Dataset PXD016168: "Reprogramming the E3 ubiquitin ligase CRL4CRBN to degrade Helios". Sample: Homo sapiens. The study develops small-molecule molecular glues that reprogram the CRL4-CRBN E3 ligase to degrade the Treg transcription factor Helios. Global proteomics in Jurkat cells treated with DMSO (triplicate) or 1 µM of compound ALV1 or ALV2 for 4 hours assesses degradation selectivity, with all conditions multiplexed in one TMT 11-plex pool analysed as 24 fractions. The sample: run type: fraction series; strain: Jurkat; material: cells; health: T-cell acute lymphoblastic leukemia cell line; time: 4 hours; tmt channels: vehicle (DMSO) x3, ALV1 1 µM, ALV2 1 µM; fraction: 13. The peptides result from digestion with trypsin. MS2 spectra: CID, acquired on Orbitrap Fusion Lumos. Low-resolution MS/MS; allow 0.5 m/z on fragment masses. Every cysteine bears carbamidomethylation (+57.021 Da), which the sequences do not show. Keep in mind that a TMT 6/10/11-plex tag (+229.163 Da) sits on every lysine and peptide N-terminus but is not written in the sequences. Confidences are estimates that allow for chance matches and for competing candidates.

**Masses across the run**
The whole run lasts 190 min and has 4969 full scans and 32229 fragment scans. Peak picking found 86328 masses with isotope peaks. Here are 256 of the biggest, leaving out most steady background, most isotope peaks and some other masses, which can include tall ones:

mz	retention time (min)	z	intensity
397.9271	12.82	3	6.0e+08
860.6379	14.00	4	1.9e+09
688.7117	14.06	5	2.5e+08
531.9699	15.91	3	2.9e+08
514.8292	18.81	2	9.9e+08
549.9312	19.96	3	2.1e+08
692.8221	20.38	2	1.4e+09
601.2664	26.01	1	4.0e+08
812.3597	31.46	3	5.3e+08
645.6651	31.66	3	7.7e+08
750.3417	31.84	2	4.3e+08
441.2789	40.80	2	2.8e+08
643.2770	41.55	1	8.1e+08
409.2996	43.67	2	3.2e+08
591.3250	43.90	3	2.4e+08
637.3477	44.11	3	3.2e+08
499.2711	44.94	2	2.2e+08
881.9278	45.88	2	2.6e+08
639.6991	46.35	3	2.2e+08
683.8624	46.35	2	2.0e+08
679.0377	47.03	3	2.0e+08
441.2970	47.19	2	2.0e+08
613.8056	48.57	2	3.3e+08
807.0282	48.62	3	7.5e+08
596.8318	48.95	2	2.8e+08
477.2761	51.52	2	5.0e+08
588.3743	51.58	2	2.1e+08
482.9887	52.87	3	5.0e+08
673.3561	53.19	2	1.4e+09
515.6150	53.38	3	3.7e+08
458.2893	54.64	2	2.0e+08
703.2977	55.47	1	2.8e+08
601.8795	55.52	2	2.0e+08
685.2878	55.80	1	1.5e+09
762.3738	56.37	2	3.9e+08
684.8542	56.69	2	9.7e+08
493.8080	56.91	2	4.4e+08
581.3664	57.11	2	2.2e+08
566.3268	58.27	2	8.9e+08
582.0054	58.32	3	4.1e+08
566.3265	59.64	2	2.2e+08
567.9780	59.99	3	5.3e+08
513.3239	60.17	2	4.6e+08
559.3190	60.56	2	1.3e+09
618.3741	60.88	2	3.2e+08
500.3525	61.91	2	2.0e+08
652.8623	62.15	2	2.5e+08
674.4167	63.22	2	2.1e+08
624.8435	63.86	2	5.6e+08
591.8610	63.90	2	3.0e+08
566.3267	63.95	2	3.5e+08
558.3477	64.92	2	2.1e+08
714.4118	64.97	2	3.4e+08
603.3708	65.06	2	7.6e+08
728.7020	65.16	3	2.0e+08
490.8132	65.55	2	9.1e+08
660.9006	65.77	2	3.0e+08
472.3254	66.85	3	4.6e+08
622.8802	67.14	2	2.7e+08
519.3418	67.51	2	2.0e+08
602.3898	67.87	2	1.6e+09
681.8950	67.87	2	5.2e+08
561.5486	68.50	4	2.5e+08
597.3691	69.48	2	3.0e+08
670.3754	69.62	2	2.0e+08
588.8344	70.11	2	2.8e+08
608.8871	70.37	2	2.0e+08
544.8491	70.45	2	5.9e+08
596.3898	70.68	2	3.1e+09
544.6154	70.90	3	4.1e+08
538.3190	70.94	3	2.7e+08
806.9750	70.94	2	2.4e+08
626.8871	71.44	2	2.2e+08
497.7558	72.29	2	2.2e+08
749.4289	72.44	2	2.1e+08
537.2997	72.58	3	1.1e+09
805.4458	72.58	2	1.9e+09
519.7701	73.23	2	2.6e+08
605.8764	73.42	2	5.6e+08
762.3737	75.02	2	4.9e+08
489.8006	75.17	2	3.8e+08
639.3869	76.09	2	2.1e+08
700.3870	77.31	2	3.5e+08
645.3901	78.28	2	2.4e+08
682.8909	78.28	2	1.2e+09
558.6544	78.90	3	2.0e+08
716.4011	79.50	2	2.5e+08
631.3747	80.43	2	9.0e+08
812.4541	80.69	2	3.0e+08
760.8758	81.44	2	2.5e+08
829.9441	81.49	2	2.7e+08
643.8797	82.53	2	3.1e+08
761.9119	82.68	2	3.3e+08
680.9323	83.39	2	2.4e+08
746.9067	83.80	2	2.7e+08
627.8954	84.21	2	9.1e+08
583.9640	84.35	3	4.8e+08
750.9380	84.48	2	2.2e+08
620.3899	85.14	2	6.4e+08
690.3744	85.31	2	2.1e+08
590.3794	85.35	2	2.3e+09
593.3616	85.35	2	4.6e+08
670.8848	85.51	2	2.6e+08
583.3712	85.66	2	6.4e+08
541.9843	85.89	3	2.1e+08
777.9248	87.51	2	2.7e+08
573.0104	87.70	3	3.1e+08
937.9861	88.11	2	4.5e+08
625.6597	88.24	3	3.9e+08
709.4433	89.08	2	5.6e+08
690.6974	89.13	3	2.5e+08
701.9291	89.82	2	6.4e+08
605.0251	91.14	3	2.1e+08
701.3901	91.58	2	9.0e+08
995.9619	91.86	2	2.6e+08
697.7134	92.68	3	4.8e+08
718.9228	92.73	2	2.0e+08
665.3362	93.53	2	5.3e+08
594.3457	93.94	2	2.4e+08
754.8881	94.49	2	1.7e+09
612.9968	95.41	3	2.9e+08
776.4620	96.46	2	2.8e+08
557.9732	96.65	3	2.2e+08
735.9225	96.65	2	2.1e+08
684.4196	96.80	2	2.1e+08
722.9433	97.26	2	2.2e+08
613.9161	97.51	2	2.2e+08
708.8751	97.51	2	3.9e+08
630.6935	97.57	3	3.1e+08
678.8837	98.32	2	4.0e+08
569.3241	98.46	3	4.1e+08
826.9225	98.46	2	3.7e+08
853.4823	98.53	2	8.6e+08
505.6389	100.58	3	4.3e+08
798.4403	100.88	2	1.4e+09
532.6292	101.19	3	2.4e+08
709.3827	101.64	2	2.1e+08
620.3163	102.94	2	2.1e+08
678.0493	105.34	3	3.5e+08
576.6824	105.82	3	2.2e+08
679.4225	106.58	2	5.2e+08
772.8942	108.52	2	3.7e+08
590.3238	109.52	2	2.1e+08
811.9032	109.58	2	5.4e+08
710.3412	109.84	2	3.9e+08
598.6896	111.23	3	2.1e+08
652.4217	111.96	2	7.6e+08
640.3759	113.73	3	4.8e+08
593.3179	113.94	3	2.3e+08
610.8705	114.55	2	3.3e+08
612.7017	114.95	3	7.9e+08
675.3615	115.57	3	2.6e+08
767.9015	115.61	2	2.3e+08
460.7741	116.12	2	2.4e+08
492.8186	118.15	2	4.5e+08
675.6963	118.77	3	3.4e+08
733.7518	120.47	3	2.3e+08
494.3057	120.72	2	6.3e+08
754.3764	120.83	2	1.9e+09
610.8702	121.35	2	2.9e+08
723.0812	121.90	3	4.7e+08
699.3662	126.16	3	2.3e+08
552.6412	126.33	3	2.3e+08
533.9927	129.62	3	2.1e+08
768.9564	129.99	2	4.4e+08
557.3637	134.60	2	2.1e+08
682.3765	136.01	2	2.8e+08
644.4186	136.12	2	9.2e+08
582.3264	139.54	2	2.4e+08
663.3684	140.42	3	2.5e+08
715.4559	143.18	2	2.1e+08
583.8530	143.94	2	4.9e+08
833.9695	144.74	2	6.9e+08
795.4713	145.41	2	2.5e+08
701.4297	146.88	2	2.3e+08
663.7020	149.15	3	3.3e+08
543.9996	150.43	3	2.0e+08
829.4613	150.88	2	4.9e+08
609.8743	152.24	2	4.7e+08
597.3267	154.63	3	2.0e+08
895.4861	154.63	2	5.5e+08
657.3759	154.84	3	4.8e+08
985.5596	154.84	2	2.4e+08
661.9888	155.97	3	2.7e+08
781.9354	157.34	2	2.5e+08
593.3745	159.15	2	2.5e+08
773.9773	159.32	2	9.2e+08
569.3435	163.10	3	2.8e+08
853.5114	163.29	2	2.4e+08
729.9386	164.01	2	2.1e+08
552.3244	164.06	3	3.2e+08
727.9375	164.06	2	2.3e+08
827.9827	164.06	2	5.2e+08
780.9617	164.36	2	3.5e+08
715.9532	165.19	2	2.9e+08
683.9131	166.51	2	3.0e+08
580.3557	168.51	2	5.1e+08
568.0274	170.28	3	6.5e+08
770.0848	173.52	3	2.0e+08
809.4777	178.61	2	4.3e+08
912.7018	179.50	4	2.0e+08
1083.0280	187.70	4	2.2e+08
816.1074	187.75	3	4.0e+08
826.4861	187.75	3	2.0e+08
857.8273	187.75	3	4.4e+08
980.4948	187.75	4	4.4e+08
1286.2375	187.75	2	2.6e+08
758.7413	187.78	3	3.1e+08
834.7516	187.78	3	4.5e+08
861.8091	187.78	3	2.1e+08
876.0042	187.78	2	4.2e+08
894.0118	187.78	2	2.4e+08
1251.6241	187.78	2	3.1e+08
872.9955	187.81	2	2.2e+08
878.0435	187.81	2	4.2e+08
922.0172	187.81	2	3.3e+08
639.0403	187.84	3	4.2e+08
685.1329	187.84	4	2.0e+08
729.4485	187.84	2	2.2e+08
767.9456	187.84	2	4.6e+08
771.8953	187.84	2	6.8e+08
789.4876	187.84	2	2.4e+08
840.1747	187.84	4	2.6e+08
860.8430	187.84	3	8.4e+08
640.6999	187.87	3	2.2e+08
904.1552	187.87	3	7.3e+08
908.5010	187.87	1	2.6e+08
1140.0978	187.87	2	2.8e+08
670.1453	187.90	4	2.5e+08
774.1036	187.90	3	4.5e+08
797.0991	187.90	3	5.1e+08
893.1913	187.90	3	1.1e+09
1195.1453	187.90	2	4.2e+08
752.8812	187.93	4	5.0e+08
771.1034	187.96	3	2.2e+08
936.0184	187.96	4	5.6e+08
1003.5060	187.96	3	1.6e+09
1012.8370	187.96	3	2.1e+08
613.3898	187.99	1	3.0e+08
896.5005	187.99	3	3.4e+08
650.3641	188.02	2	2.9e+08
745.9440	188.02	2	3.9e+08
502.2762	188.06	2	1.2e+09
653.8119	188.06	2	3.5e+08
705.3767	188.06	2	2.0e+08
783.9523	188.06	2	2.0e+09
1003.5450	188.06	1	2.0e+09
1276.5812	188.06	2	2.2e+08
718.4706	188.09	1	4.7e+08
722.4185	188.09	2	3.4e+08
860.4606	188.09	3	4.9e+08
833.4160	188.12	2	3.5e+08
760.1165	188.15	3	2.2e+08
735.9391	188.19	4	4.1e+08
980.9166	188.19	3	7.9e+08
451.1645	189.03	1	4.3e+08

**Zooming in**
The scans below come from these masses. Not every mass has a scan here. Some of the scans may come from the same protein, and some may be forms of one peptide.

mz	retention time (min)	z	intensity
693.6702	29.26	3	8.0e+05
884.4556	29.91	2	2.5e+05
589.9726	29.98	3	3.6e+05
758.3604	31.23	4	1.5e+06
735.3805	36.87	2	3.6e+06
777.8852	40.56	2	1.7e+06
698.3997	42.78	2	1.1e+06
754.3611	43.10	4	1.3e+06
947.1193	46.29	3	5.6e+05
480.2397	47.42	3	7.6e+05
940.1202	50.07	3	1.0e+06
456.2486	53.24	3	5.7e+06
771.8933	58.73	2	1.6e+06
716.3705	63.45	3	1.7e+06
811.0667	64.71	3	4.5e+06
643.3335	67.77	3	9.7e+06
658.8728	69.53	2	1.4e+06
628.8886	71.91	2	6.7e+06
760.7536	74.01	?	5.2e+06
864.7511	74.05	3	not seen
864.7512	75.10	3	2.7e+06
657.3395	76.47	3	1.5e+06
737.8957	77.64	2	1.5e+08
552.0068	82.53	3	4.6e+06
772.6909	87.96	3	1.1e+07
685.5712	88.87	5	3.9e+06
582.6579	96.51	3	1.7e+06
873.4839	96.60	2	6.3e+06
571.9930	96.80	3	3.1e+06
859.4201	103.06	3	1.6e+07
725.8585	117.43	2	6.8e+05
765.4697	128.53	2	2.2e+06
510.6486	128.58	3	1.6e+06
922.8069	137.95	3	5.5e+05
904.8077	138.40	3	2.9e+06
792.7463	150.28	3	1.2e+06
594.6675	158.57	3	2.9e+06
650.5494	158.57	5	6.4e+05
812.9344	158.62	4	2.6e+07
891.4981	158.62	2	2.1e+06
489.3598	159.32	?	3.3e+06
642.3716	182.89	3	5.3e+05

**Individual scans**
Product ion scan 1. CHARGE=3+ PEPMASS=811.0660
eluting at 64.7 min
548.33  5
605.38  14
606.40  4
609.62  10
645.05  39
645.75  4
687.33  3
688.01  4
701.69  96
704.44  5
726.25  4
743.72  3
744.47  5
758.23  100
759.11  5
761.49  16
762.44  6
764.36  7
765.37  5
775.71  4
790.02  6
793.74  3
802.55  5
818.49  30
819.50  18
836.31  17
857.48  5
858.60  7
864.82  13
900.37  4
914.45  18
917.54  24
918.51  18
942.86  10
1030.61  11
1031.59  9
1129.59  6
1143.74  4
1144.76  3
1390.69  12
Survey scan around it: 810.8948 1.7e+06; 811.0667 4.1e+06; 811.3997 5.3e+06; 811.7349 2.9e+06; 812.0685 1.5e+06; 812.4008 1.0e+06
Proposed peptide: AM[Oxidation]AHCGSQEALIVGGVGCNVR
Reliability: 90%
Protein: tRNA N6-adenosine threonylcarbamoyltransferase (OSGEP, Q9NPF4)
Fragment matches:
y4	548.33
y5	605.38
y5 13C	606.40
b9 2+	609.62
b10 2+	645.05
y6-NH3	687.33
b11 2+	701.69
y6	704.44
y7-NH3	744.47
b12 2+	758.23
y7	761.49
y7 13C	762.44
y8	818.49
y8 13C	819.50
b14 2+	836.31
b15 2+	864.82
b16 2+	914.45
y9	917.54
y9 13C	918.51
b17 2+	942.86
y10	1030.61
y10 13C	1031.59
y11	1143.74
y11 13C	1144.76

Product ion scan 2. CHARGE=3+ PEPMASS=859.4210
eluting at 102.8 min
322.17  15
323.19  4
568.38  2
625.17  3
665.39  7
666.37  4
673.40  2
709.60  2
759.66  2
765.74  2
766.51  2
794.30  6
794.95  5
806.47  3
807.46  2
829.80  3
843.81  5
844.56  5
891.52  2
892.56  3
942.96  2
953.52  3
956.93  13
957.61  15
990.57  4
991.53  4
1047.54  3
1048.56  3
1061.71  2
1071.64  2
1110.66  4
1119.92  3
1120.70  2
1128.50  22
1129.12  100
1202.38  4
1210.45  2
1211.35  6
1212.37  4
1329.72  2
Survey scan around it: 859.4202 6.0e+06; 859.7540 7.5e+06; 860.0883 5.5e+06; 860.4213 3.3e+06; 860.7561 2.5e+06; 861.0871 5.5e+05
Proposed peptide: EGQEATCSRPQIVPEPMDFR
Reliability: 90%
Protein: Nuclear autoantigen Sp-100 (SP100, P23497)
Fragment matches:
y2	322.17
y4	568.38
y5	665.39
y6	794.30
y7	891.52
b15 2+	956.93
y8	990.57
b18 2+	1128.50

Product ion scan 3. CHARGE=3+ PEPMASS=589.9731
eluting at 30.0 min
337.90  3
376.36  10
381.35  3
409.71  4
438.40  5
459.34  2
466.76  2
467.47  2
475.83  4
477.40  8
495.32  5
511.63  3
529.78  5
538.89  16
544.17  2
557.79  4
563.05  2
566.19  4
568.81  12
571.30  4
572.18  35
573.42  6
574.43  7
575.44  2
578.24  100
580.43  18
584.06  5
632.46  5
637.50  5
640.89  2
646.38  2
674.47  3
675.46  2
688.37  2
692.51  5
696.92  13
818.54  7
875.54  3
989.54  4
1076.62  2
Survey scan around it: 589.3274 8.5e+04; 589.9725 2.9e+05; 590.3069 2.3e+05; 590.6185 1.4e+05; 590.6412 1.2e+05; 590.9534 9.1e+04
Proposed peptide: SGNSGWGNSTNTK
Reliability: 99%
Protein: Trinucleotide repeat-containing gene 6C protein (TNRC6C, Q9HCJ0)
Fragment matches:
y1	376.36
y2-H2O	459.34
y7 2+	475.83
y2	477.40
b8 2+	495.32
b9-H2O 2+	529.78
b9 2+	538.89
y8 2+	568.81
y3-NH3	574.43
b10-H2O 2+	580.43
b5	632.46
b11-H2O 2+	637.50
y10 2+	640.89
b11 2+	646.38
y4-H2O	674.47
y4	692.51
b12 2+	696.92
b6	818.54
b7	875.54
b8	989.54
b9	1076.62

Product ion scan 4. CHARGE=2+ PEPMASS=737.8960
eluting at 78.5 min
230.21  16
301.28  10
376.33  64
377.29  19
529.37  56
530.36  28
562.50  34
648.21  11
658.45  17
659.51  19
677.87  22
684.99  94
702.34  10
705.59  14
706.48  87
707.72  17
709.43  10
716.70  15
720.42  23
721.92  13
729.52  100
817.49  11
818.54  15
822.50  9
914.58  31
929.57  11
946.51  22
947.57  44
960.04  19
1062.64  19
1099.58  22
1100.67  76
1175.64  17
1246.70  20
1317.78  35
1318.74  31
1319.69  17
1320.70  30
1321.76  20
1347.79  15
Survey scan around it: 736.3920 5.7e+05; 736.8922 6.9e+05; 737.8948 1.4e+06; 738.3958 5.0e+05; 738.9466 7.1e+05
Proposed peptide: ALDEYYDK
Reliability: 98%
Protein: V-type proton ATPase catalytic subunit A (ATP6V1A, P38606)
Fragment matches:
b1	301.28
y1	376.33
y1 13C	377.29
b3	529.37
b4	658.45
y4	817.49
y5-NH3	929.57
y5	946.51
b7	1099.58

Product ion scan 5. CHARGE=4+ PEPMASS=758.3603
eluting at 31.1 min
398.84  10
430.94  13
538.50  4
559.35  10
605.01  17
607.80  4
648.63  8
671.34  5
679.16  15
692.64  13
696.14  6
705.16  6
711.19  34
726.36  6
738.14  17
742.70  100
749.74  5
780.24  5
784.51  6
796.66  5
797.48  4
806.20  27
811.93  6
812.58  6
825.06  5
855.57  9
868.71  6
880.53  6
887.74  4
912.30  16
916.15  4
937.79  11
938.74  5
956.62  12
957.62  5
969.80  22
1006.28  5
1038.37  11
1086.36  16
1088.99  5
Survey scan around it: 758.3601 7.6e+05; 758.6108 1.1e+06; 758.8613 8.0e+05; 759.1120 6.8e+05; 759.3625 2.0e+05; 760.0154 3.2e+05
Proposed peptide: GNASPGAATHDSLSDYGPQDSRPTPM[Oxidation]R
Reliability: 90%
Protein: Transcription factor 20 (TCF20, Q9UGU0)
Fragment matches:
y7 2+	430.94
b4	559.35
b11 2+	605.01
b12 2+	648.63
y18 3+	692.64
b13 2+	705.16
y12 2+	711.19
b7	784.51
b15 2+	806.20
y14 2+	811.93
b8	855.57
y15 2+	868.71
b16 2+	887.74
y16 2+	912.30
b17 2+	916.15
b9	956.62
y17 2+	969.80
y18 2+	1038.37
b20 2+	1086.36

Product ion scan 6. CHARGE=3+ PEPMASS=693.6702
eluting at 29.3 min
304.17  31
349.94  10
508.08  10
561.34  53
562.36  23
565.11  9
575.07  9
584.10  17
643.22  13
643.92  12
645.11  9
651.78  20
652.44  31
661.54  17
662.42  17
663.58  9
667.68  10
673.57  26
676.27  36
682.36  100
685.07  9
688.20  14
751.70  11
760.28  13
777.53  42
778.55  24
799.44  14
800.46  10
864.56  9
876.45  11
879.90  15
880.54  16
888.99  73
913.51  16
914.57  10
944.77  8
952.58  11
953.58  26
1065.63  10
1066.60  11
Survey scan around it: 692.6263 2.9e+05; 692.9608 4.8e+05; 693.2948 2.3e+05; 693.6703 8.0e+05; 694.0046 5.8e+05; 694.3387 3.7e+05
Proposed peptide: VYGIDSSNTNTHGAEER
Reliability: 99%
Protein: Probable methyltransferase-like protein 25 (METTL25, Q8N6Q8)
Fragment matches:
y2	304.17
y6 2+	349.94
y9 2+	508.08
y5	561.34
y5 13C	562.36
y10 2+	565.11
b9-H2O 2+	575.07
b9 2+	584.10
y12 2+	651.78
b4	662.42
b4 13C	663.58
b11-H2O 2+	682.36
b12 2+	760.28
b5	777.53
b5 13C	778.55
y7	799.44
b6	864.56
y8	913.51
y8 13C	914.57
b8	1065.63

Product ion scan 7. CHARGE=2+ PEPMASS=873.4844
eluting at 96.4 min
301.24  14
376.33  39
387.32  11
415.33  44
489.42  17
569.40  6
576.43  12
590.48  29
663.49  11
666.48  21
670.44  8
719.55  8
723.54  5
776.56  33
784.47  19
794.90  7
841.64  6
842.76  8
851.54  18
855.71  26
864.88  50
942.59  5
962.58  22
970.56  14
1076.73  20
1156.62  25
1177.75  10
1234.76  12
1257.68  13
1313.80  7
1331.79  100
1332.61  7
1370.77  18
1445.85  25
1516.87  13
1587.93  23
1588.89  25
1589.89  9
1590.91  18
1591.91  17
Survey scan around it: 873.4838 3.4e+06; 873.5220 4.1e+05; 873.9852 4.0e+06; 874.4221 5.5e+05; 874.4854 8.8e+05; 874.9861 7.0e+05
Proposed peptide: ANPGTNWGETLK
Reliability: 99%
Protein: Trinucleotide repeat-containing gene 6C protein (TNRC6C, Q9HCJ0)
Fragment matches:
b1	301.24
y1	376.33
a2	387.32
b2	415.33
y2	489.42
b4	569.40
y3	590.48
y10 2+	666.48
b5	670.44
y4	719.55
y11 2+	723.54
y5	776.56
b6	784.47
prec-H2O 2+	864.88
a7	942.59
y6	962.58
b7	970.56
y7	1076.73
b9	1156.62
y8	1177.75
y9	1234.76
b10	1257.68
y10-H2O	1313.80
y10	1331.79
y10 13C	1332.61
b11	1370.77
y11	1445.85

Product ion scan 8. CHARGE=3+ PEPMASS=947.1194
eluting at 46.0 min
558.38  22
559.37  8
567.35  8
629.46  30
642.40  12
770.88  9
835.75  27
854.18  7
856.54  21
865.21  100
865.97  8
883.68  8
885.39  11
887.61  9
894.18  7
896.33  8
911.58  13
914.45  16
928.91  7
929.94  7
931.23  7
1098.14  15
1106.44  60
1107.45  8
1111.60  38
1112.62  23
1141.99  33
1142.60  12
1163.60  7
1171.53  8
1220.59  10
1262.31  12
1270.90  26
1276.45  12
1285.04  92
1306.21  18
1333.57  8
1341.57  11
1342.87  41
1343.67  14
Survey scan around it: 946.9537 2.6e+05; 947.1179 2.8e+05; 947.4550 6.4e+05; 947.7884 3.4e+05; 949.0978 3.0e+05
Proposed peptide: AQEAPGQAEPPAAAEVQGAGNENEPR + a sodium ion in place of a proton (+21.982 Da) (site open)
Reliability: 40%
Protein: Na(+)/H(+) exchange regulatory cofactor NHE-RF1 (NHERF1, O14745), if the peptide is right
Fragment matches:
b3	558.38
b3 13C	559.37
b9 2+	567.35
b4	629.46
b14 2+	770.88
b15 2+	835.75
y17 2+	854.18
a7	883.68
b16 2+	885.39
b7	911.58
y22 2+	1106.44
y23 2+	1141.99
b24 2+	1285.04
b25 2+	1333.57

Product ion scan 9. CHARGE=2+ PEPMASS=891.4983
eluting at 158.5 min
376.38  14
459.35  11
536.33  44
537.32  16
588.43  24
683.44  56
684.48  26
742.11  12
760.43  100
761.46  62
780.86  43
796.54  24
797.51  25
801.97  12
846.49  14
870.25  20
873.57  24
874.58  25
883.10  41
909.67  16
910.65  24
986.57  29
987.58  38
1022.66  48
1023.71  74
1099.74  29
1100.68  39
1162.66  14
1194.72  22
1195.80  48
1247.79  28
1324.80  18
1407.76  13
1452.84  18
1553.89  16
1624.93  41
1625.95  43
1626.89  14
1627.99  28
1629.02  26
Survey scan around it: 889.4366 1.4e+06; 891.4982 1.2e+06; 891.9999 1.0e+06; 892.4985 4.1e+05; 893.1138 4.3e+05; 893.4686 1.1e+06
Proposed peptide: TQEGDILLFCK
Reliability: 99%
Protein: Phospholipid-transporting ATPase IG (ATP11C, Q8NB49)
Fragment matches:
y1	376.38
b2	459.35
y2	536.33
y2 13C	537.32
b3	588.43
y3	683.44
y3 13C	684.48
b5	760.43
b5 13C	761.46
y4	796.54
b6	873.57
y5	909.67
b7	986.57
y6	1022.66
b8	1099.74
y8	1194.72

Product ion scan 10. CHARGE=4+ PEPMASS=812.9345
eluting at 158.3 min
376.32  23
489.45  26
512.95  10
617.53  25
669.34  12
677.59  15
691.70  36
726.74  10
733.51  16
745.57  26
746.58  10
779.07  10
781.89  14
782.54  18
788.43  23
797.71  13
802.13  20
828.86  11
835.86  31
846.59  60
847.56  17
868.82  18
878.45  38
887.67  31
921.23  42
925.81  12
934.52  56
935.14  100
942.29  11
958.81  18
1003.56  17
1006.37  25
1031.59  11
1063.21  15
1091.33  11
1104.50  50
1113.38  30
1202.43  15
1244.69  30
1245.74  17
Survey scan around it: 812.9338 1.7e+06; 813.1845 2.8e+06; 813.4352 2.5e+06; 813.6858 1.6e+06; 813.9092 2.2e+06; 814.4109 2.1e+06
Proposed peptide: ECTLLPETAHPDAAFQLTHAAQQLK
Reliability: 99%
Protein: Integrator complex subunit 14 (INTS14, Q96SY0)
Fragment matches:
y1	376.32
y2	489.45
y7 2+	512.95
y3	617.53
y16 3+	669.34
b10 2+	691.70
y18 3+	726.74
b4	733.51
y4	745.57
y4 13C	746.58
b12-H2O 2+ or b19 3+	788.43
b12 2+	797.71
y20 3+	802.13
y13 2+	828.86
b21 3+	835.86
b5	846.59
b5 13C	847.56
b14 2+	868.82
b22 3+	878.45
y6	887.67
b23 3+	921.23
y15 2+	934.52
b15 2+	942.29
b16 2+	1006.37
b18 2+	1113.38
y20 2+	1202.43
b9	1244.69
b9 13C	1245.74

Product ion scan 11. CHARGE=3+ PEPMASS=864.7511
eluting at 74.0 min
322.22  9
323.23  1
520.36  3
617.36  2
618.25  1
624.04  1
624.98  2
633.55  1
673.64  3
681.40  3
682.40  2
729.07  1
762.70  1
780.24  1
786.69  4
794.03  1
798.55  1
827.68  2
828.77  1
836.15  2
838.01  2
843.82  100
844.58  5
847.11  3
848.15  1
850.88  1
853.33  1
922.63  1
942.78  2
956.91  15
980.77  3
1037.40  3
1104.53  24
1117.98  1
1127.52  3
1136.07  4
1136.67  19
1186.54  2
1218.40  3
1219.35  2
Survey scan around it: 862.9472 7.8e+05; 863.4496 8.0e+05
Compared with scan 2, this peptide measures about 15.99 Da heavier. Recurring here: that scan's b15 2+ and y2. Moved by the same mass, divided by the ion's charge: that scan's b18 2+ to 1136.07, y5 to 681.40.
Proposed peptide: EGQEATCSRPQIVPEPM[Oxidation]DFR
Reliability: 90%
Protein: Nuclear autoantigen Sp-100 (SP100, P23497)
Fragment matches:
y2	322.22
y15 3+	617.36
y5	681.40
y5 13C	682.40
b13 2+	843.82
b15 2+	956.91
b18 2+	1136.07

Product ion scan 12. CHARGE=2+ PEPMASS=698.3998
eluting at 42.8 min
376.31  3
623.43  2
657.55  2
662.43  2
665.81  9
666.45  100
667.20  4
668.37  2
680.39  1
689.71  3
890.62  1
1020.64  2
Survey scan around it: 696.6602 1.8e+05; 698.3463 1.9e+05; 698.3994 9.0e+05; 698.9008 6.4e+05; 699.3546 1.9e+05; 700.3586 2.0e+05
Proposed peptide: M[Oxidation]ESTNLVK
Reliability: 90%
Protein: KICSTOR complex protein ITFG2 (ITFG2, Q969R8)
Fragment matches:
y1	376.31
a4	666.45
prec-H2O 2+	689.71
b7	1020.64

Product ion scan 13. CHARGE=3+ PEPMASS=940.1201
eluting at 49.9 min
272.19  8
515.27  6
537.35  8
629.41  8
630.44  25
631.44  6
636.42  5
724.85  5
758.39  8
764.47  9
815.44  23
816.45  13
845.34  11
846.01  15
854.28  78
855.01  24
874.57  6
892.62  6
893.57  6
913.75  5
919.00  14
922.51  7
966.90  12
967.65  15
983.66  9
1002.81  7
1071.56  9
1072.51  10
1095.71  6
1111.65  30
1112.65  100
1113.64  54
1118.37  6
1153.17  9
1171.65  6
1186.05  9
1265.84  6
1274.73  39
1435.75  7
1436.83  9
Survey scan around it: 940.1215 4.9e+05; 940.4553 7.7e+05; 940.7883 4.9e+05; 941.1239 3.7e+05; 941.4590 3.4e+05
Proposed peptide: AQ[Deamidated]EAPGQAEPPAAAEVQGAGNENEPR
Reliability: 30%
Close rivals: AQEAPGQAEPPAAAEVQ[Deamidated]GAGNENEPR - 25%; AQEAPGQ[Deamidated]AEPPAAAEVQGAGNENEPR - 20%
The peaks do not settle the modification site.
Protein: Na(+)/H(+) exchange regulatory cofactor NHE-RF1 (NHERF1, O14745), if the peptide is right
Fragment matches for the leading candidate:
y2	272.19
y4	515.27
b4	630.44
b4 13C	631.44
b13 2+	724.85
y6	758.39
y7	815.44
y7 13C	816.45
y17 2+	854.28
b16 2+	874.57
b18 2+	966.90
b8	983.66
b19 2+	1002.81
y10	1071.56
b9	1112.65
b9 13C	1113.64
y24-H2O 2+	1186.05

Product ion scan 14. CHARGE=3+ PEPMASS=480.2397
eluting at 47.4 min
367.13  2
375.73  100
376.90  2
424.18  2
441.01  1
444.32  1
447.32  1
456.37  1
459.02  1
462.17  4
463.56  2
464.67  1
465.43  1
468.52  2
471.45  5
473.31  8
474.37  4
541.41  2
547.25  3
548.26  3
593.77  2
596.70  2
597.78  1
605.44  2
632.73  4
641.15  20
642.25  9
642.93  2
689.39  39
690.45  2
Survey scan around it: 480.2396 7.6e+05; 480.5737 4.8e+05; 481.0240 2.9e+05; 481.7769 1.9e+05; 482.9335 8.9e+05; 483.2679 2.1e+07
Proposed peptide: no reliable match

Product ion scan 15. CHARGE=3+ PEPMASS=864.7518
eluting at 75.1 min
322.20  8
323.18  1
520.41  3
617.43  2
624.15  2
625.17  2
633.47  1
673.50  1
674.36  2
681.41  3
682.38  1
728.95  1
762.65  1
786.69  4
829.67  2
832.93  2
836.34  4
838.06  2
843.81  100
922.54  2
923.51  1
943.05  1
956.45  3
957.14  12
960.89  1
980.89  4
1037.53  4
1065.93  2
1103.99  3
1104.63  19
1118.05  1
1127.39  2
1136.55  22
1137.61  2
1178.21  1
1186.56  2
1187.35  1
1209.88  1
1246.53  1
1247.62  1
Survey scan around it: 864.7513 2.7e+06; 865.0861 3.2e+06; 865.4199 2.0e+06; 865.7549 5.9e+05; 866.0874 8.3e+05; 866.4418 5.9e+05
Same precursor as scan 11. The peaks in common include scan 11's b13 2+, b15 2+, y2 and y5.
Proposed peptide: EGQEATCSRPQIVPEPM[Oxidation]DFR
Reliability: 90%
Protein: Nuclear autoantigen Sp-100 (SP100, P23497)
Fragment matches:
y2	322.20
y5	681.41
y5 13C	682.38
b13 2+	843.81
b15 2+	956.45

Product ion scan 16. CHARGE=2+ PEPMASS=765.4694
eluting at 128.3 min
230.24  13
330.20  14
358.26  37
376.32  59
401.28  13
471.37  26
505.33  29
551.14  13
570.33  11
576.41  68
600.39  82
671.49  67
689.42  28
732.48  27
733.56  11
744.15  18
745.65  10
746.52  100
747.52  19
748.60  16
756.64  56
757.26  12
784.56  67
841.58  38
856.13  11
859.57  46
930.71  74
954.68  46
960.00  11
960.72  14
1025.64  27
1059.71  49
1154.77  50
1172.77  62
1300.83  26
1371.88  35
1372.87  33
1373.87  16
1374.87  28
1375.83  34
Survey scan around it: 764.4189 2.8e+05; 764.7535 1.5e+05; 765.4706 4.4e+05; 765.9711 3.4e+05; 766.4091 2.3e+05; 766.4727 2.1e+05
Proposed peptide: QLEALGLAEK
Reliability: 99%
Protein: Synaptojanin-1 (SYNJ1, O43426)
Fragment matches:
a1	330.20
b1	358.26
y1	376.32
b2	471.37
y2	505.33
y3	576.41
b3	600.39
b4	671.49
y4	689.42
y5	746.52
y5 13C	747.52
prec-H2O 2+	756.64
b5	784.56
b6	841.58
y6	859.57
y7	930.71
b7	954.68
b8	1025.64
y8	1059.71
b9	1154.77
y9	1172.77

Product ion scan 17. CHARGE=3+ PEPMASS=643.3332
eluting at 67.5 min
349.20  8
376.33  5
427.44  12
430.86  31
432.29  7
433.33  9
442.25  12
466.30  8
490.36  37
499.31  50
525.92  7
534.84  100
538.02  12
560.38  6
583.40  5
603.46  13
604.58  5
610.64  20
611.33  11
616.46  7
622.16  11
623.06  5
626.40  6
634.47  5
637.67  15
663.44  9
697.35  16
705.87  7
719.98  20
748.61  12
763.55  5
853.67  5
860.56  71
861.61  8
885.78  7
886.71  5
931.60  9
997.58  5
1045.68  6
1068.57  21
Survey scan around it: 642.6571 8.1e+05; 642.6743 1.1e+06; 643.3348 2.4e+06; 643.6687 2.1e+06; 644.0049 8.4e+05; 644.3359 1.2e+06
Proposed peptide: SDAGHWNAPCLGGK
Reliability: 99%
Protein: Trinucleotide repeat-containing gene 6C protein (TNRC6C, Q9HCJ0)
Fragment matches:
b5 2+	349.20
y1	376.33
y6 2+	430.86
b2	432.29
y2	433.33
b6 2+	442.25
y7 2+	466.30
y3	490.36
b7 2+	499.31
b8-H2O 2+	525.92
b8 2+	534.84
y13 3+	538.02
b4	560.38
b9 2+	583.40
y4	603.46
y4 13C	604.58
y9 2+	616.46
prec-H2O 3+	637.67
b10 2+	663.44
b5	697.35
b11 2+	719.98
b12 2+	748.61
y5	763.55
y6	860.56
y6 13C	861.61
y7	931.60
b7	997.58
y8	1045.68
b8	1068.57

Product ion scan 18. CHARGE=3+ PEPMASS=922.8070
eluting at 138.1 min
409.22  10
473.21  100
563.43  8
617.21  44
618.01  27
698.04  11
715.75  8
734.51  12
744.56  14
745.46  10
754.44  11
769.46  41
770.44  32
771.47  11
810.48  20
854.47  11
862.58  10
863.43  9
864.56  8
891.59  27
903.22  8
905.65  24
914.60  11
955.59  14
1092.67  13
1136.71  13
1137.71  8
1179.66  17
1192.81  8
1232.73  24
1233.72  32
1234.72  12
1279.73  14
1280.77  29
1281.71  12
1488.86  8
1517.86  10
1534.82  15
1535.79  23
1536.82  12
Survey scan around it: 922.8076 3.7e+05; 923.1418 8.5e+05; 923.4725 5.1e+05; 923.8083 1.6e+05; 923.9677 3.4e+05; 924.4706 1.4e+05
Proposed peptide: YDLIQNSESPASPPVAVPHSWSR
Reliability: 90%
Protein: Trinucleotide repeat-containing gene 6C protein (TNRC6C, Q9HCJ0)
Fragment matches:
y11 2+	617.21
b4	734.51
y14 2+	744.56
y6	769.46
b5	862.58
b15-H2O 2+	905.65
b15 2+	914.60
b8	1192.81
y11	1232.73
b9	1279.73
b12	1534.82

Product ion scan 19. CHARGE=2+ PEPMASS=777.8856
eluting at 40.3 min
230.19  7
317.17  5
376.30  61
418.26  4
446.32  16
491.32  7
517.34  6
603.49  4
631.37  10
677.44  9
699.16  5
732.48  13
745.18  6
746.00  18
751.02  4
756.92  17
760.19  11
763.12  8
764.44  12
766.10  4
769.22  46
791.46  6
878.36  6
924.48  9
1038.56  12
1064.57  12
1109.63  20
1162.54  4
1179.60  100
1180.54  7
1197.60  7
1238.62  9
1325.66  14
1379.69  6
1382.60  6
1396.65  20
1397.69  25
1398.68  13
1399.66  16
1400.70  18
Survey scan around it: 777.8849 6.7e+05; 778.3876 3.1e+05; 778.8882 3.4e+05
Proposed peptide: SEANCSWDK
Reliability: 99%
Protein: Trinucleotide repeat-containing gene 6C protein (TNRC6C, Q9HCJ0)
Fragment matches:
b1	317.17
y1	376.30
a2	418.26
b2	446.32
y2	491.32
b3	517.34
a4	603.49
b4	631.37
y3	677.44
y4	764.44
prec-H2O 2+	769.22
b5	791.46
b6	878.36
y5	924.48
y6	1038.56
b7	1064.57
y7	1109.63
b8-NH3	1162.54
b8	1179.60
b8 13C	1180.54
y8	1238.62

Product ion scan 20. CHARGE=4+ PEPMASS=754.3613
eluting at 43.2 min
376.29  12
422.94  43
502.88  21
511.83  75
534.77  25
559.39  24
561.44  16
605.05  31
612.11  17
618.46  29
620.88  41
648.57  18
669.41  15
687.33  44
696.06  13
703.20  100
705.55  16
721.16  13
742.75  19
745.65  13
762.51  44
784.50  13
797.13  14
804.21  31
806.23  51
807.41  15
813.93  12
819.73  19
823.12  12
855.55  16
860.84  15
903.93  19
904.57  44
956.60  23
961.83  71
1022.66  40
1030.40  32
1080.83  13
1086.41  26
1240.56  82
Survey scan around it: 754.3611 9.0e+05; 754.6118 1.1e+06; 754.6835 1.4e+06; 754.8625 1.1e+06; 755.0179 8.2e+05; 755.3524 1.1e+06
Relative to scan 5, the neutral mass is about 16.00 Da lighter. Shared peaks include scan 5's b4, b7, b8, b9, b11 2+, b12 2+, b15 2+ and b20 2+. Shifted by that mass, divided by the ion's charge: that scan's y7 2+ to 422.94, y14 2+ to 804.21, y15 2+ to 860.84, y17 2+ to 961.83, y18 2+ to 1030.40.
Proposed peptide: GNASPGAATHDSLSDYGPQDSRPTPMR
Reliability: 90%
Protein: Transcription factor 20 (TCF20, Q9UGU0)
Fragment matches:
y7 2+	422.94
b4	559.39
b11 2+	605.05
b12 2+	648.57
y18 3+	687.33
b13-H2O 2+	696.06
b7	784.50
b15-H2O 2+	797.13
y14 2+	804.21
b15 2+	806.23
y23 3+	819.73
b8	855.55
y15 2+	860.84
y16 2+ or b25 3+	903.93
b9	956.60
y17 2+	961.83
y18 2+	1030.40
y19 2+	1080.83
b20 2+	1086.41

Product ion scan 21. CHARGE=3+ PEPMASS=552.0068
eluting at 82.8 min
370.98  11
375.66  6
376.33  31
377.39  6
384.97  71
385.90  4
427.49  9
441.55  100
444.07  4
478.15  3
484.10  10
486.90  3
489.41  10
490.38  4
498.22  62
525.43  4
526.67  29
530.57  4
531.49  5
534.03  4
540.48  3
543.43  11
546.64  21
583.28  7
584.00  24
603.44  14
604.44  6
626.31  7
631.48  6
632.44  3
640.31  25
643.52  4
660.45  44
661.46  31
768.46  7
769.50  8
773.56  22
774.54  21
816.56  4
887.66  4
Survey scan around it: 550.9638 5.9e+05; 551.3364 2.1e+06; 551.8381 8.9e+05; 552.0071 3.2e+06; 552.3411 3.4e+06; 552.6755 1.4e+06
Proposed peptide: NVSTHLIGNIK
Reliability: 99%
Protein: KICSTOR complex protein ITFG2 (ITFG2, Q969R8)
Fragment matches:
y1	376.33
y1 13C	377.39
b5 2+	384.97
b6 2+	441.55
y6 2+	444.07
y2	489.41
y2 13C	490.38
b7 2+	498.22
b8 2+	526.67
b9 2+	583.28
y3	603.44
y3 13C	604.44
b4	631.48
b4 13C	632.44
b10 2+	640.31
y4-NH3	643.52
y4	660.45
b5	768.46
y5	773.56

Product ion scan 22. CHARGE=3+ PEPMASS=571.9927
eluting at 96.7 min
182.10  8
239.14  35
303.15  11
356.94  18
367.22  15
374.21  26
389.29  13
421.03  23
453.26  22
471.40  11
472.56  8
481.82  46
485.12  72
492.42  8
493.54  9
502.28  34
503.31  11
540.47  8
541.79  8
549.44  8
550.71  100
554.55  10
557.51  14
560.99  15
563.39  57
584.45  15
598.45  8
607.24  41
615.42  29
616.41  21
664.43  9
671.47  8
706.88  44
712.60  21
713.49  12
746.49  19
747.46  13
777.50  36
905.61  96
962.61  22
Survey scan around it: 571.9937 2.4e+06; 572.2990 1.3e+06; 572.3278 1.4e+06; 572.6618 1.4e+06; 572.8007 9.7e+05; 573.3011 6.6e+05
Proposed peptide: LQIQQQMLQAQR
Reliability: 99%
Protein: Trinucleotide repeat-containing gene 6C protein (TNRC6C, Q9HCJ0)
Fragment matches:
y2	303.15
b4 2+	356.94
b2-H2O	453.26
b2	471.40
b6 2+	485.12
y4	502.28
y4 13C	503.31
b7 2+	550.71
b3	584.45
b8 2+	607.24
y5	615.42
b10 2+	706.88
b4	712.60
b4 13C	713.49
y6	746.49

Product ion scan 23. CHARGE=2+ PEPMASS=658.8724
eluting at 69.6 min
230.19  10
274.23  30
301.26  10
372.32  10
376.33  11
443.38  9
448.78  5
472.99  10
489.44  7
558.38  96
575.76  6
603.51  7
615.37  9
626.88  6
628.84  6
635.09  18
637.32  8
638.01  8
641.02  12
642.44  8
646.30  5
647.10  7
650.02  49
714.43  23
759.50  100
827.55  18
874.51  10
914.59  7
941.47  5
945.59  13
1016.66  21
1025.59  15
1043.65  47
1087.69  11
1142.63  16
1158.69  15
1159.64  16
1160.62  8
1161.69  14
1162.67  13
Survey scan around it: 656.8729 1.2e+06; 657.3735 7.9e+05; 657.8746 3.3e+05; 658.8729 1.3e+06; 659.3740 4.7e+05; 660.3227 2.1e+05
Proposed peptide: AAADGVLSEVR
Reliability: 99%
Protein: Programmed cell death protein 7 (PDCD7, Q8N8D1)
Fragment matches:
y2	274.23
b1	301.26
b2	372.32
b3	443.38
b4	558.38
y5	603.51
b5	615.37
prec-H2O 2+	650.02
b6	714.43
y7	759.50
b7	827.55
y8	874.51
b8	914.59
y9	945.59
y10	1016.66
b9-H2O	1025.59
b9	1043.65
b10	1142.63

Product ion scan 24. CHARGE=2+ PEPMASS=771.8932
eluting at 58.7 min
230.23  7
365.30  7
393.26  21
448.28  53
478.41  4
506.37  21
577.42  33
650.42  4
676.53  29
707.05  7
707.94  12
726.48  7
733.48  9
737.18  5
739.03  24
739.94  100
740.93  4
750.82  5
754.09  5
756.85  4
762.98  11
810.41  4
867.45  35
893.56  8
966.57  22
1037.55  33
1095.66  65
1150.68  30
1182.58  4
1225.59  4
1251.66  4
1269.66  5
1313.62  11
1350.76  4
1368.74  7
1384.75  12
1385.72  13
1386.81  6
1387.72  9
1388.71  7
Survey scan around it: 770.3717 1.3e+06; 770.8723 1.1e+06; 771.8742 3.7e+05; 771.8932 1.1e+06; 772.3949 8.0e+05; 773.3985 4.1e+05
Proposed peptide: YLAVGCSDSSVR
Reliability: 99%
Protein: DDB1- and CUL4-associated factor 6 (DCAF6, Q58WW2)
Fragment matches:
a1	365.30
b1	393.26
y4	448.28
a2	478.41
b2	506.37
b3	577.42
y6	650.42
b4	676.53
b5	733.48
prec-H2O 2+	762.98
y7	810.41
y8	867.45
b6	893.56
y9	966.57
y10	1037.55
b8	1095.66
y11	1150.68
b9	1182.58
b10-H2O	1251.66
b10	1269.66
b11-H2O	1350.76
b11	1368.74

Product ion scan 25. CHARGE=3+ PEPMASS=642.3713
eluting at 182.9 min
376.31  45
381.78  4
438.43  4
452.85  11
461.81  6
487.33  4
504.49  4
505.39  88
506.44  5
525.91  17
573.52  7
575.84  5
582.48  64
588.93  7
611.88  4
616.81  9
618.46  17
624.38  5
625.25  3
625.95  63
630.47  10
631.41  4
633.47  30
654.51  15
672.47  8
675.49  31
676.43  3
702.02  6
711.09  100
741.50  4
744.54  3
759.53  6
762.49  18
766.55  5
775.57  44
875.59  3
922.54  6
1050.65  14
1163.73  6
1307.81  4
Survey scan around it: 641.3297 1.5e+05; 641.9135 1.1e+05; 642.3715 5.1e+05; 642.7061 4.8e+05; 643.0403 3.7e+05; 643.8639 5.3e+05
Proposed peptide: LESLSYQLSGLQ[Deamidated]K
Reliability: 99%
Protein: Lamin-B2 (LMNB2, Q03252)
Fragment matches:
y1	376.31
y5 2+	381.78
y6 2+	438.43
b6-H2O 2+	452.85
b6 2+	461.81
y2-H2O	487.33
y2	505.39
y2 13C	506.44
b7 2+	525.91
b8-H2O 2+	573.52
b8 2+	582.48
b9-H2O 2+	616.81
y3	618.46
b9 2+	625.95
b4-H2O or b10 2+	654.51
b4	672.47
y4	675.49
y4 13C	676.43
b11-H2O 2+	702.02
b11 2+	711.09
b5-H2O	741.50
y5-H2O	744.54
b5	759.53
y5	762.49
b12-H2O 2+	766.55
b12 2+	775.57
y6	875.59
b6	922.54
b7	1050.65
b8	1163.73
b10	1307.81

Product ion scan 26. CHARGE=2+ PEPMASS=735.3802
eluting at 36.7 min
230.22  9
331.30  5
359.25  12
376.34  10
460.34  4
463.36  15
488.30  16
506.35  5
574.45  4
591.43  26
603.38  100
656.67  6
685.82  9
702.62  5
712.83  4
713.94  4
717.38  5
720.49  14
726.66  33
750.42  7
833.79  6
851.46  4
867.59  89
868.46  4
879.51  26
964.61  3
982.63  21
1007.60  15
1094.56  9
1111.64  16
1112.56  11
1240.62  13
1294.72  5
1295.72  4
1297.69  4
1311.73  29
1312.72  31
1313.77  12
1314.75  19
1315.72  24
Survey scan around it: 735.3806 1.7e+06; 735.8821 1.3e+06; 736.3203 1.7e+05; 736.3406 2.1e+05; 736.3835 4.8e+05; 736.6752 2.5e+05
Proposed peptide: EEDFEQSK
Reliability: 99%
Protein: Transcription factor 20 (TCF20, Q9UGU0)
Fragment matches:
a1	331.30
b1	359.25
y1	376.34
a2	460.34
y2	463.36
b2	488.30
y3-NH3	574.45
y3	591.43
b3	603.38
y4-H2O	702.62
y4	720.49
prec-H2O 2+	726.66
b4	750.42
a5	851.46
y5	867.59
y5 13C	868.46
b5	879.51
y6-H2O	964.61
y6	982.63
b6	1007.60
b7	1094.56
y7	1111.64
y7 13C	1112.56

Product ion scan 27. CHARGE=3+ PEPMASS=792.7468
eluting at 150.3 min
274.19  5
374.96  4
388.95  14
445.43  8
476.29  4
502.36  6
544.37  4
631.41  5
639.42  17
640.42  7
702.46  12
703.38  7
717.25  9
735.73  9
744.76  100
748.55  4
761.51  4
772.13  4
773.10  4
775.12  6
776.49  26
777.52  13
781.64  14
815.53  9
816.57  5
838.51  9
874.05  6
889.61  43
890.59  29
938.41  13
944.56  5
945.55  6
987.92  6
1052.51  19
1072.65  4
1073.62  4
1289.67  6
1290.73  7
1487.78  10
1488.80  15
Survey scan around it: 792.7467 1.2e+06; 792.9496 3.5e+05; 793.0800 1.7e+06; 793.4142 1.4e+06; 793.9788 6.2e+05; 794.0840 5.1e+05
Proposed peptide: VFYHLPTGCQEIAEVEVR
Reliability: 99%
Protein: Inositol polyphosphate multikinase (IPMK, Q8NFU5)
Fragment matches:
y2	274.19
b4 2+	388.95
b5 2+	445.43
b2	476.29
y4	502.36
b7 2+	544.37
y5	631.41
b3	639.42
b3 13C	640.42
y6	702.46
y6 13C	703.38
b10 2+	717.25
y13-H2O 2+ or y13-NH3 2+	735.73
y13 2+	744.76
a4	748.55
b4	776.49
b4 13C	777.52
b11 2+	781.64
y7	815.53
y7 13C	816.57
b5	889.61
b5 13C	890.59
b14 2+	938.41
y8	944.56
b16 2+	1052.51
y9	1072.65
y9 13C	1073.62
y11	1289.67
y13	1487.78

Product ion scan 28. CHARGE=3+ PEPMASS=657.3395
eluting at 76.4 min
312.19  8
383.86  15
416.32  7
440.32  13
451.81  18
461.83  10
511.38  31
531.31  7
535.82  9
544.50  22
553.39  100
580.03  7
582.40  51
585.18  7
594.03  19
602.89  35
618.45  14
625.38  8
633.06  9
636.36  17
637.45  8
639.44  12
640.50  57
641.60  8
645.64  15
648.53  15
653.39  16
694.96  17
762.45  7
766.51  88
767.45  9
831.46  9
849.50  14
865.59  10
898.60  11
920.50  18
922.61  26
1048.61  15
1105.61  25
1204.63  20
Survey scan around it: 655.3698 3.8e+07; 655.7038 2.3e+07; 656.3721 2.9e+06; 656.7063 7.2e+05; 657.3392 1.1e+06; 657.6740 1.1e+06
Proposed peptide: DWSSGSAQGVIAAAQHR
Reliability: 99%
Protein: Transcription factor 20 (TCF20, Q9UGU0)
Fragment matches:
y2	312.19
y7 2+	383.86
y3	440.32
y9 2+	461.83
y4	511.38
b2	531.31
b9-H2O 2+	544.50
b9 2+	553.39
y5	582.40
b10-H2O 2+	594.03
b10 2+	602.89
b3	618.45
y6-NH3	636.36
y6-NH3 13C	637.45
y6	653.39
b12 2+	694.96
b5	762.45
y7	766.51
y7 13C	767.45
b6-H2O	831.46
b6	849.50
y8	865.59
b16 2+	898.60
b7	920.50
y9	922.61
b8	1048.61
b9	1105.61
b10	1204.63

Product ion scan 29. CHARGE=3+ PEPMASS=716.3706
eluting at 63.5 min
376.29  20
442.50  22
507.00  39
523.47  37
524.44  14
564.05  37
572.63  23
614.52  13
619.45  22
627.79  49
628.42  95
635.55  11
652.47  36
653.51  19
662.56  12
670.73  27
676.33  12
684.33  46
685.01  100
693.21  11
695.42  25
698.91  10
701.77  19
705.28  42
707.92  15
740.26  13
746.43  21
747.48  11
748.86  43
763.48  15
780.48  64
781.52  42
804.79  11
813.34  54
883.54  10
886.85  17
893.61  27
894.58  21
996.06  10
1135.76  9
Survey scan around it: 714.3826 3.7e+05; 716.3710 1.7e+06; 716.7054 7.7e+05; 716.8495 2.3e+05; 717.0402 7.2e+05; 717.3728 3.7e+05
Proposed peptide: AANMEHENQIQEFK
Reliability: 99%
Protein: Centrosomal protein of 112 kDa (CEP112, Q8N8E3)
Fragment matches:
y1	376.29
b6 2+	442.50
b7 2+	507.00
y2	523.47
y2 13C	524.44
b8 2+	564.05
b9 2+	627.79
y3	652.47
y3 13C	653.51
b10 2+	684.33
y9 2+	701.77
b5	746.43
b5 13C	747.48
b11 2+	748.86
y4-NH3	763.48
y4	780.48
y4 13C	781.52
b12 2+	813.34
b6	883.54
b13 2+	886.85
y5	893.61
y7	1135.76

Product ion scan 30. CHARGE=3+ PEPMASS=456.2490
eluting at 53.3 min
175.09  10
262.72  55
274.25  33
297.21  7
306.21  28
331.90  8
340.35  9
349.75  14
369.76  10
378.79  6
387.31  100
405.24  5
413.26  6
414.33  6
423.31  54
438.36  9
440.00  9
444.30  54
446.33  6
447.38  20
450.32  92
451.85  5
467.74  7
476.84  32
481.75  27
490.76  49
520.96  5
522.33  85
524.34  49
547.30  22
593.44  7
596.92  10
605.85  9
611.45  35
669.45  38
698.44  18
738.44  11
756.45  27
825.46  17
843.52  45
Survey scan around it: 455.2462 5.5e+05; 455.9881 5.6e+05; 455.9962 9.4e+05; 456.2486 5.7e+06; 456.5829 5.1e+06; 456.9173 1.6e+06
Proposed peptide: YEFSSHIVR
Reliability: 99%
Protein: Zinc finger protein Helios (IKZF2, Q9UKS7) (or a close relative)
Fragment matches:
y1	175.09
y4 2+	262.72
y2	274.25
y5-H2O 2+	297.21
y5 2+	306.21
y6 2+	349.75
b4-H2O 2+	369.76
b4 2+	378.79
y3	387.31
b5-H2O 2+	413.26
y7 2+	423.31
prec-H2O 3+	450.32
b6-H2O 2+	481.75
b6 2+	490.76
b2	522.33
y4	524.34
b7 2+	547.30
y5-H2O	593.44
b8 2+	596.92
y5	611.45
b3	669.45
y6	698.44
b4-H2O	738.44
b4	756.45
b5-H2O	825.46
b5	843.52

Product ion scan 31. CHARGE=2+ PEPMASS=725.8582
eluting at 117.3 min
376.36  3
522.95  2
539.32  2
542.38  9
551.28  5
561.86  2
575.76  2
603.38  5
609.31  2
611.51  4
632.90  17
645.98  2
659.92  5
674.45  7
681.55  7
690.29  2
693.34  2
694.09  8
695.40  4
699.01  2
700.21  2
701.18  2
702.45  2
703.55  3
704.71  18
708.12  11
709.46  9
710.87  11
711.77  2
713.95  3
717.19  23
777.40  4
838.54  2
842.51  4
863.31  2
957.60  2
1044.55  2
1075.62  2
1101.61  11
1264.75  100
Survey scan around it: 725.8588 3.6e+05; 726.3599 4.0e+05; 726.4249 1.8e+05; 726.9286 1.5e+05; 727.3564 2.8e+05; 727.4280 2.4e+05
Proposed peptide: LAEMPADSGYPA
Reliability: 99%
Protein: V-type proton ATPase catalytic subunit A (ATP6V1A, P38606)
Fragment matches:
y6	609.31
b4	674.45
prec-H2O 2+	717.19
y8	777.40
b6	842.51
b7	957.60
b8	1044.55
b9	1101.61
b10	1264.75

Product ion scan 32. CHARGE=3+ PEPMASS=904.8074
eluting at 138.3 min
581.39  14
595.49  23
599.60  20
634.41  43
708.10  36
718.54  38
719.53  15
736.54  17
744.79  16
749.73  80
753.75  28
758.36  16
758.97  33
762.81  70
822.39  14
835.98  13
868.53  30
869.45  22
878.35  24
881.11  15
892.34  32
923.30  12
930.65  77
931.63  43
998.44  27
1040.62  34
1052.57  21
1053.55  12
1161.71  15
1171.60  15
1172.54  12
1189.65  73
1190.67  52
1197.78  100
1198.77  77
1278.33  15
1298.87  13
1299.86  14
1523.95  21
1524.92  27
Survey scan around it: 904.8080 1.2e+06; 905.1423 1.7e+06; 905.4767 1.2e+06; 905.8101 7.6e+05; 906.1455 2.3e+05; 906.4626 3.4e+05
Proposed peptide: SAMDSFPSHPQTPGLPDLQTK
Reliability: 90%
Protein: Trinucleotide repeat-containing gene 6C protein (TNRC6C, Q9HCJ0)
Fragment matches:
b9 2+	595.49
y9 2+	599.60
b4	634.41
b11 2+	708.10
y4	718.54
y4 13C	719.53
y12-H2O 2+	753.75
b12 2+	758.36
y12 2+	762.81
b6	868.53
b6 13C	869.45
b15 2+	892.34
y15 2+	923.30
y6	930.65
y6 13C	931.63
b17 2+	998.44
b8	1052.57
b8 13C	1053.55
b9-H2O	1171.60
b9-H2O 13C	1172.54
b9	1189.65
b9 13C	1190.67
y9	1197.78
y10	1298.87
y12	1523.95

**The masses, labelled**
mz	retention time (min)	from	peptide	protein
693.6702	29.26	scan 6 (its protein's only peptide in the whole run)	VYGIDSSNTNTHGAEER	METTL25 (rests on one peptide)
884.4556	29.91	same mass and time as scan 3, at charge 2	SGNSGWGNSTNTK	TNRC6C
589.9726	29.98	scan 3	SGNSGWGNSTNTK	TNRC6C
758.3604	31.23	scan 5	GNASPGAATHDSLSDYGPQDSRPTPM[Oxidation]R	TCF20
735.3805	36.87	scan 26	EEDFEQSK	TCF20
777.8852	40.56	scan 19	SEANCSWDK	TNRC6C
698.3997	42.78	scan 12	M[Oxidation]ESTNLVK	ITFG2
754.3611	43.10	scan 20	GNASPGAATHDSLSDYGPQDSRPTPMR	TCF20
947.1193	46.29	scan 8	AQEAPGQAEPPAAAEVQGAGNENEPR, carrying a sodium ion in place of a proton (+21.982 Da) at an undetermined site (only a guess)	NHERF1, if the peptide is right
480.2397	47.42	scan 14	no label	-
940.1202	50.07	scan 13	AQ[Deamidated]EAPGQAEPPAAAEVQGAGNENEPR (only a guess)	NHERF1, if the peptide is right
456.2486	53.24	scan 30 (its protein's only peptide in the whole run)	YEFSSHIVR	IKZF2 (or a close relative) (rests on one peptide)
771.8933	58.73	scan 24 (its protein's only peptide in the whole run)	YLAVGCSDSSVR	DCAF6 (rests on one peptide)
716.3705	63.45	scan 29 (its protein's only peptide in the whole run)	AANMEHENQIQEFK	CEP112 (rests on one peptide)
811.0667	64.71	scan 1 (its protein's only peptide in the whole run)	AM[Oxidation]AHCGSQEALIVGGVGCNVR	OSGEP (rests on one peptide)
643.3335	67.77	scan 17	SDAGHWNAPCLGGK	TNRC6C
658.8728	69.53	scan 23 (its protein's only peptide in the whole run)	AAADGVLSEVR	PDCD7 (rests on one peptide)
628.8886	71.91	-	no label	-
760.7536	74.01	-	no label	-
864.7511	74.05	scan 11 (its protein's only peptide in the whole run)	EGQEATCSRPQIVPEPM[Oxidation]DFR	SP100 (rests on one peptide)
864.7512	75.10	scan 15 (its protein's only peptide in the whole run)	EGQEATCSRPQIVPEPM[Oxidation]DFR	SP100 (rests on one peptide)
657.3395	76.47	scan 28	DWSSGSAQGVIAAAQHR	TCF20
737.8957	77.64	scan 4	ALDEYYDK	ATP6V1A
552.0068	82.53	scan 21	NVSTHLIGNIK	ITFG2
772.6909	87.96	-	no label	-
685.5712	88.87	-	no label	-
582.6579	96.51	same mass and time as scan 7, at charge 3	ANPGTNWGETLK	TNRC6C
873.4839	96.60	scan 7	ANPGTNWGETLK	TNRC6C
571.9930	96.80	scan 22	LQIQQQMLQAQR	TNRC6C
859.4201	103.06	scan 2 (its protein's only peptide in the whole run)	EGQEATCSRPQIVPEPMDFR	SP100 (rests on one peptide)
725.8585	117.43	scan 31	LAEMPADSGYPA	ATP6V1A
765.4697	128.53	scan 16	QLEALGLAEK	SYNJ1
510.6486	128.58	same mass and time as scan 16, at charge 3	QLEALGLAEK	SYNJ1
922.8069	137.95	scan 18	YDLIQNSESPASPPVAVPHSWSR	TNRC6C
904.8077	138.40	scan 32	SAMDSFPSHPQTPGLPDLQTK	TNRC6C
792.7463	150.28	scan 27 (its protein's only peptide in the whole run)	VFYHLPTGCQEIAEVEVR	IPMK (rests on one peptide)
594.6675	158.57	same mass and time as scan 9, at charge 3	TQEGDILLFCK	ATP11C
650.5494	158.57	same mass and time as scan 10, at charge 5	ECTLLPETAHPDAAFQLTHAAQQLK	INTS14
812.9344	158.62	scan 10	ECTLLPETAHPDAAFQLTHAAQQLK	INTS14
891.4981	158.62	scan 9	TQEGDILLFCK	ATP11C
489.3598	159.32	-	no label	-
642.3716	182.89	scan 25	LESLSYQLSGLQ[Deamidated]K	LMNB2

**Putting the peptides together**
- Scans 3, 7, 17, 18, 19, 22 and 32: 7 peptides of Trinucleotide repeat-containing gene 6C protein (TNRC6C, Q9HCJ0). These scans cover residues 161-169, 846-870, 1371-1382, 1440-1460, 1554-1576 and 1874-1887 of its 1936 residues.
- Scans 4 and 31: 2 peptides of V-type proton ATPase catalytic subunit A (ATP6V1A, P38606). These scans cover residues 365-376 and 460-467 of its 617 residues.
- Scans 5, 20, 26 and 28: 3 peptides of Transcription factor 20 (TCF20, Q9UGU0). These scans cover residues 930-937, 963-989 and 1099-1115 of its 1960 residues.
- Scans 12 and 21: 2 peptides of KICSTOR complex protein ITFG2 (ITFG2, Q969R8). These scans cover residues 253-263 and 389-396 of its 447 residues.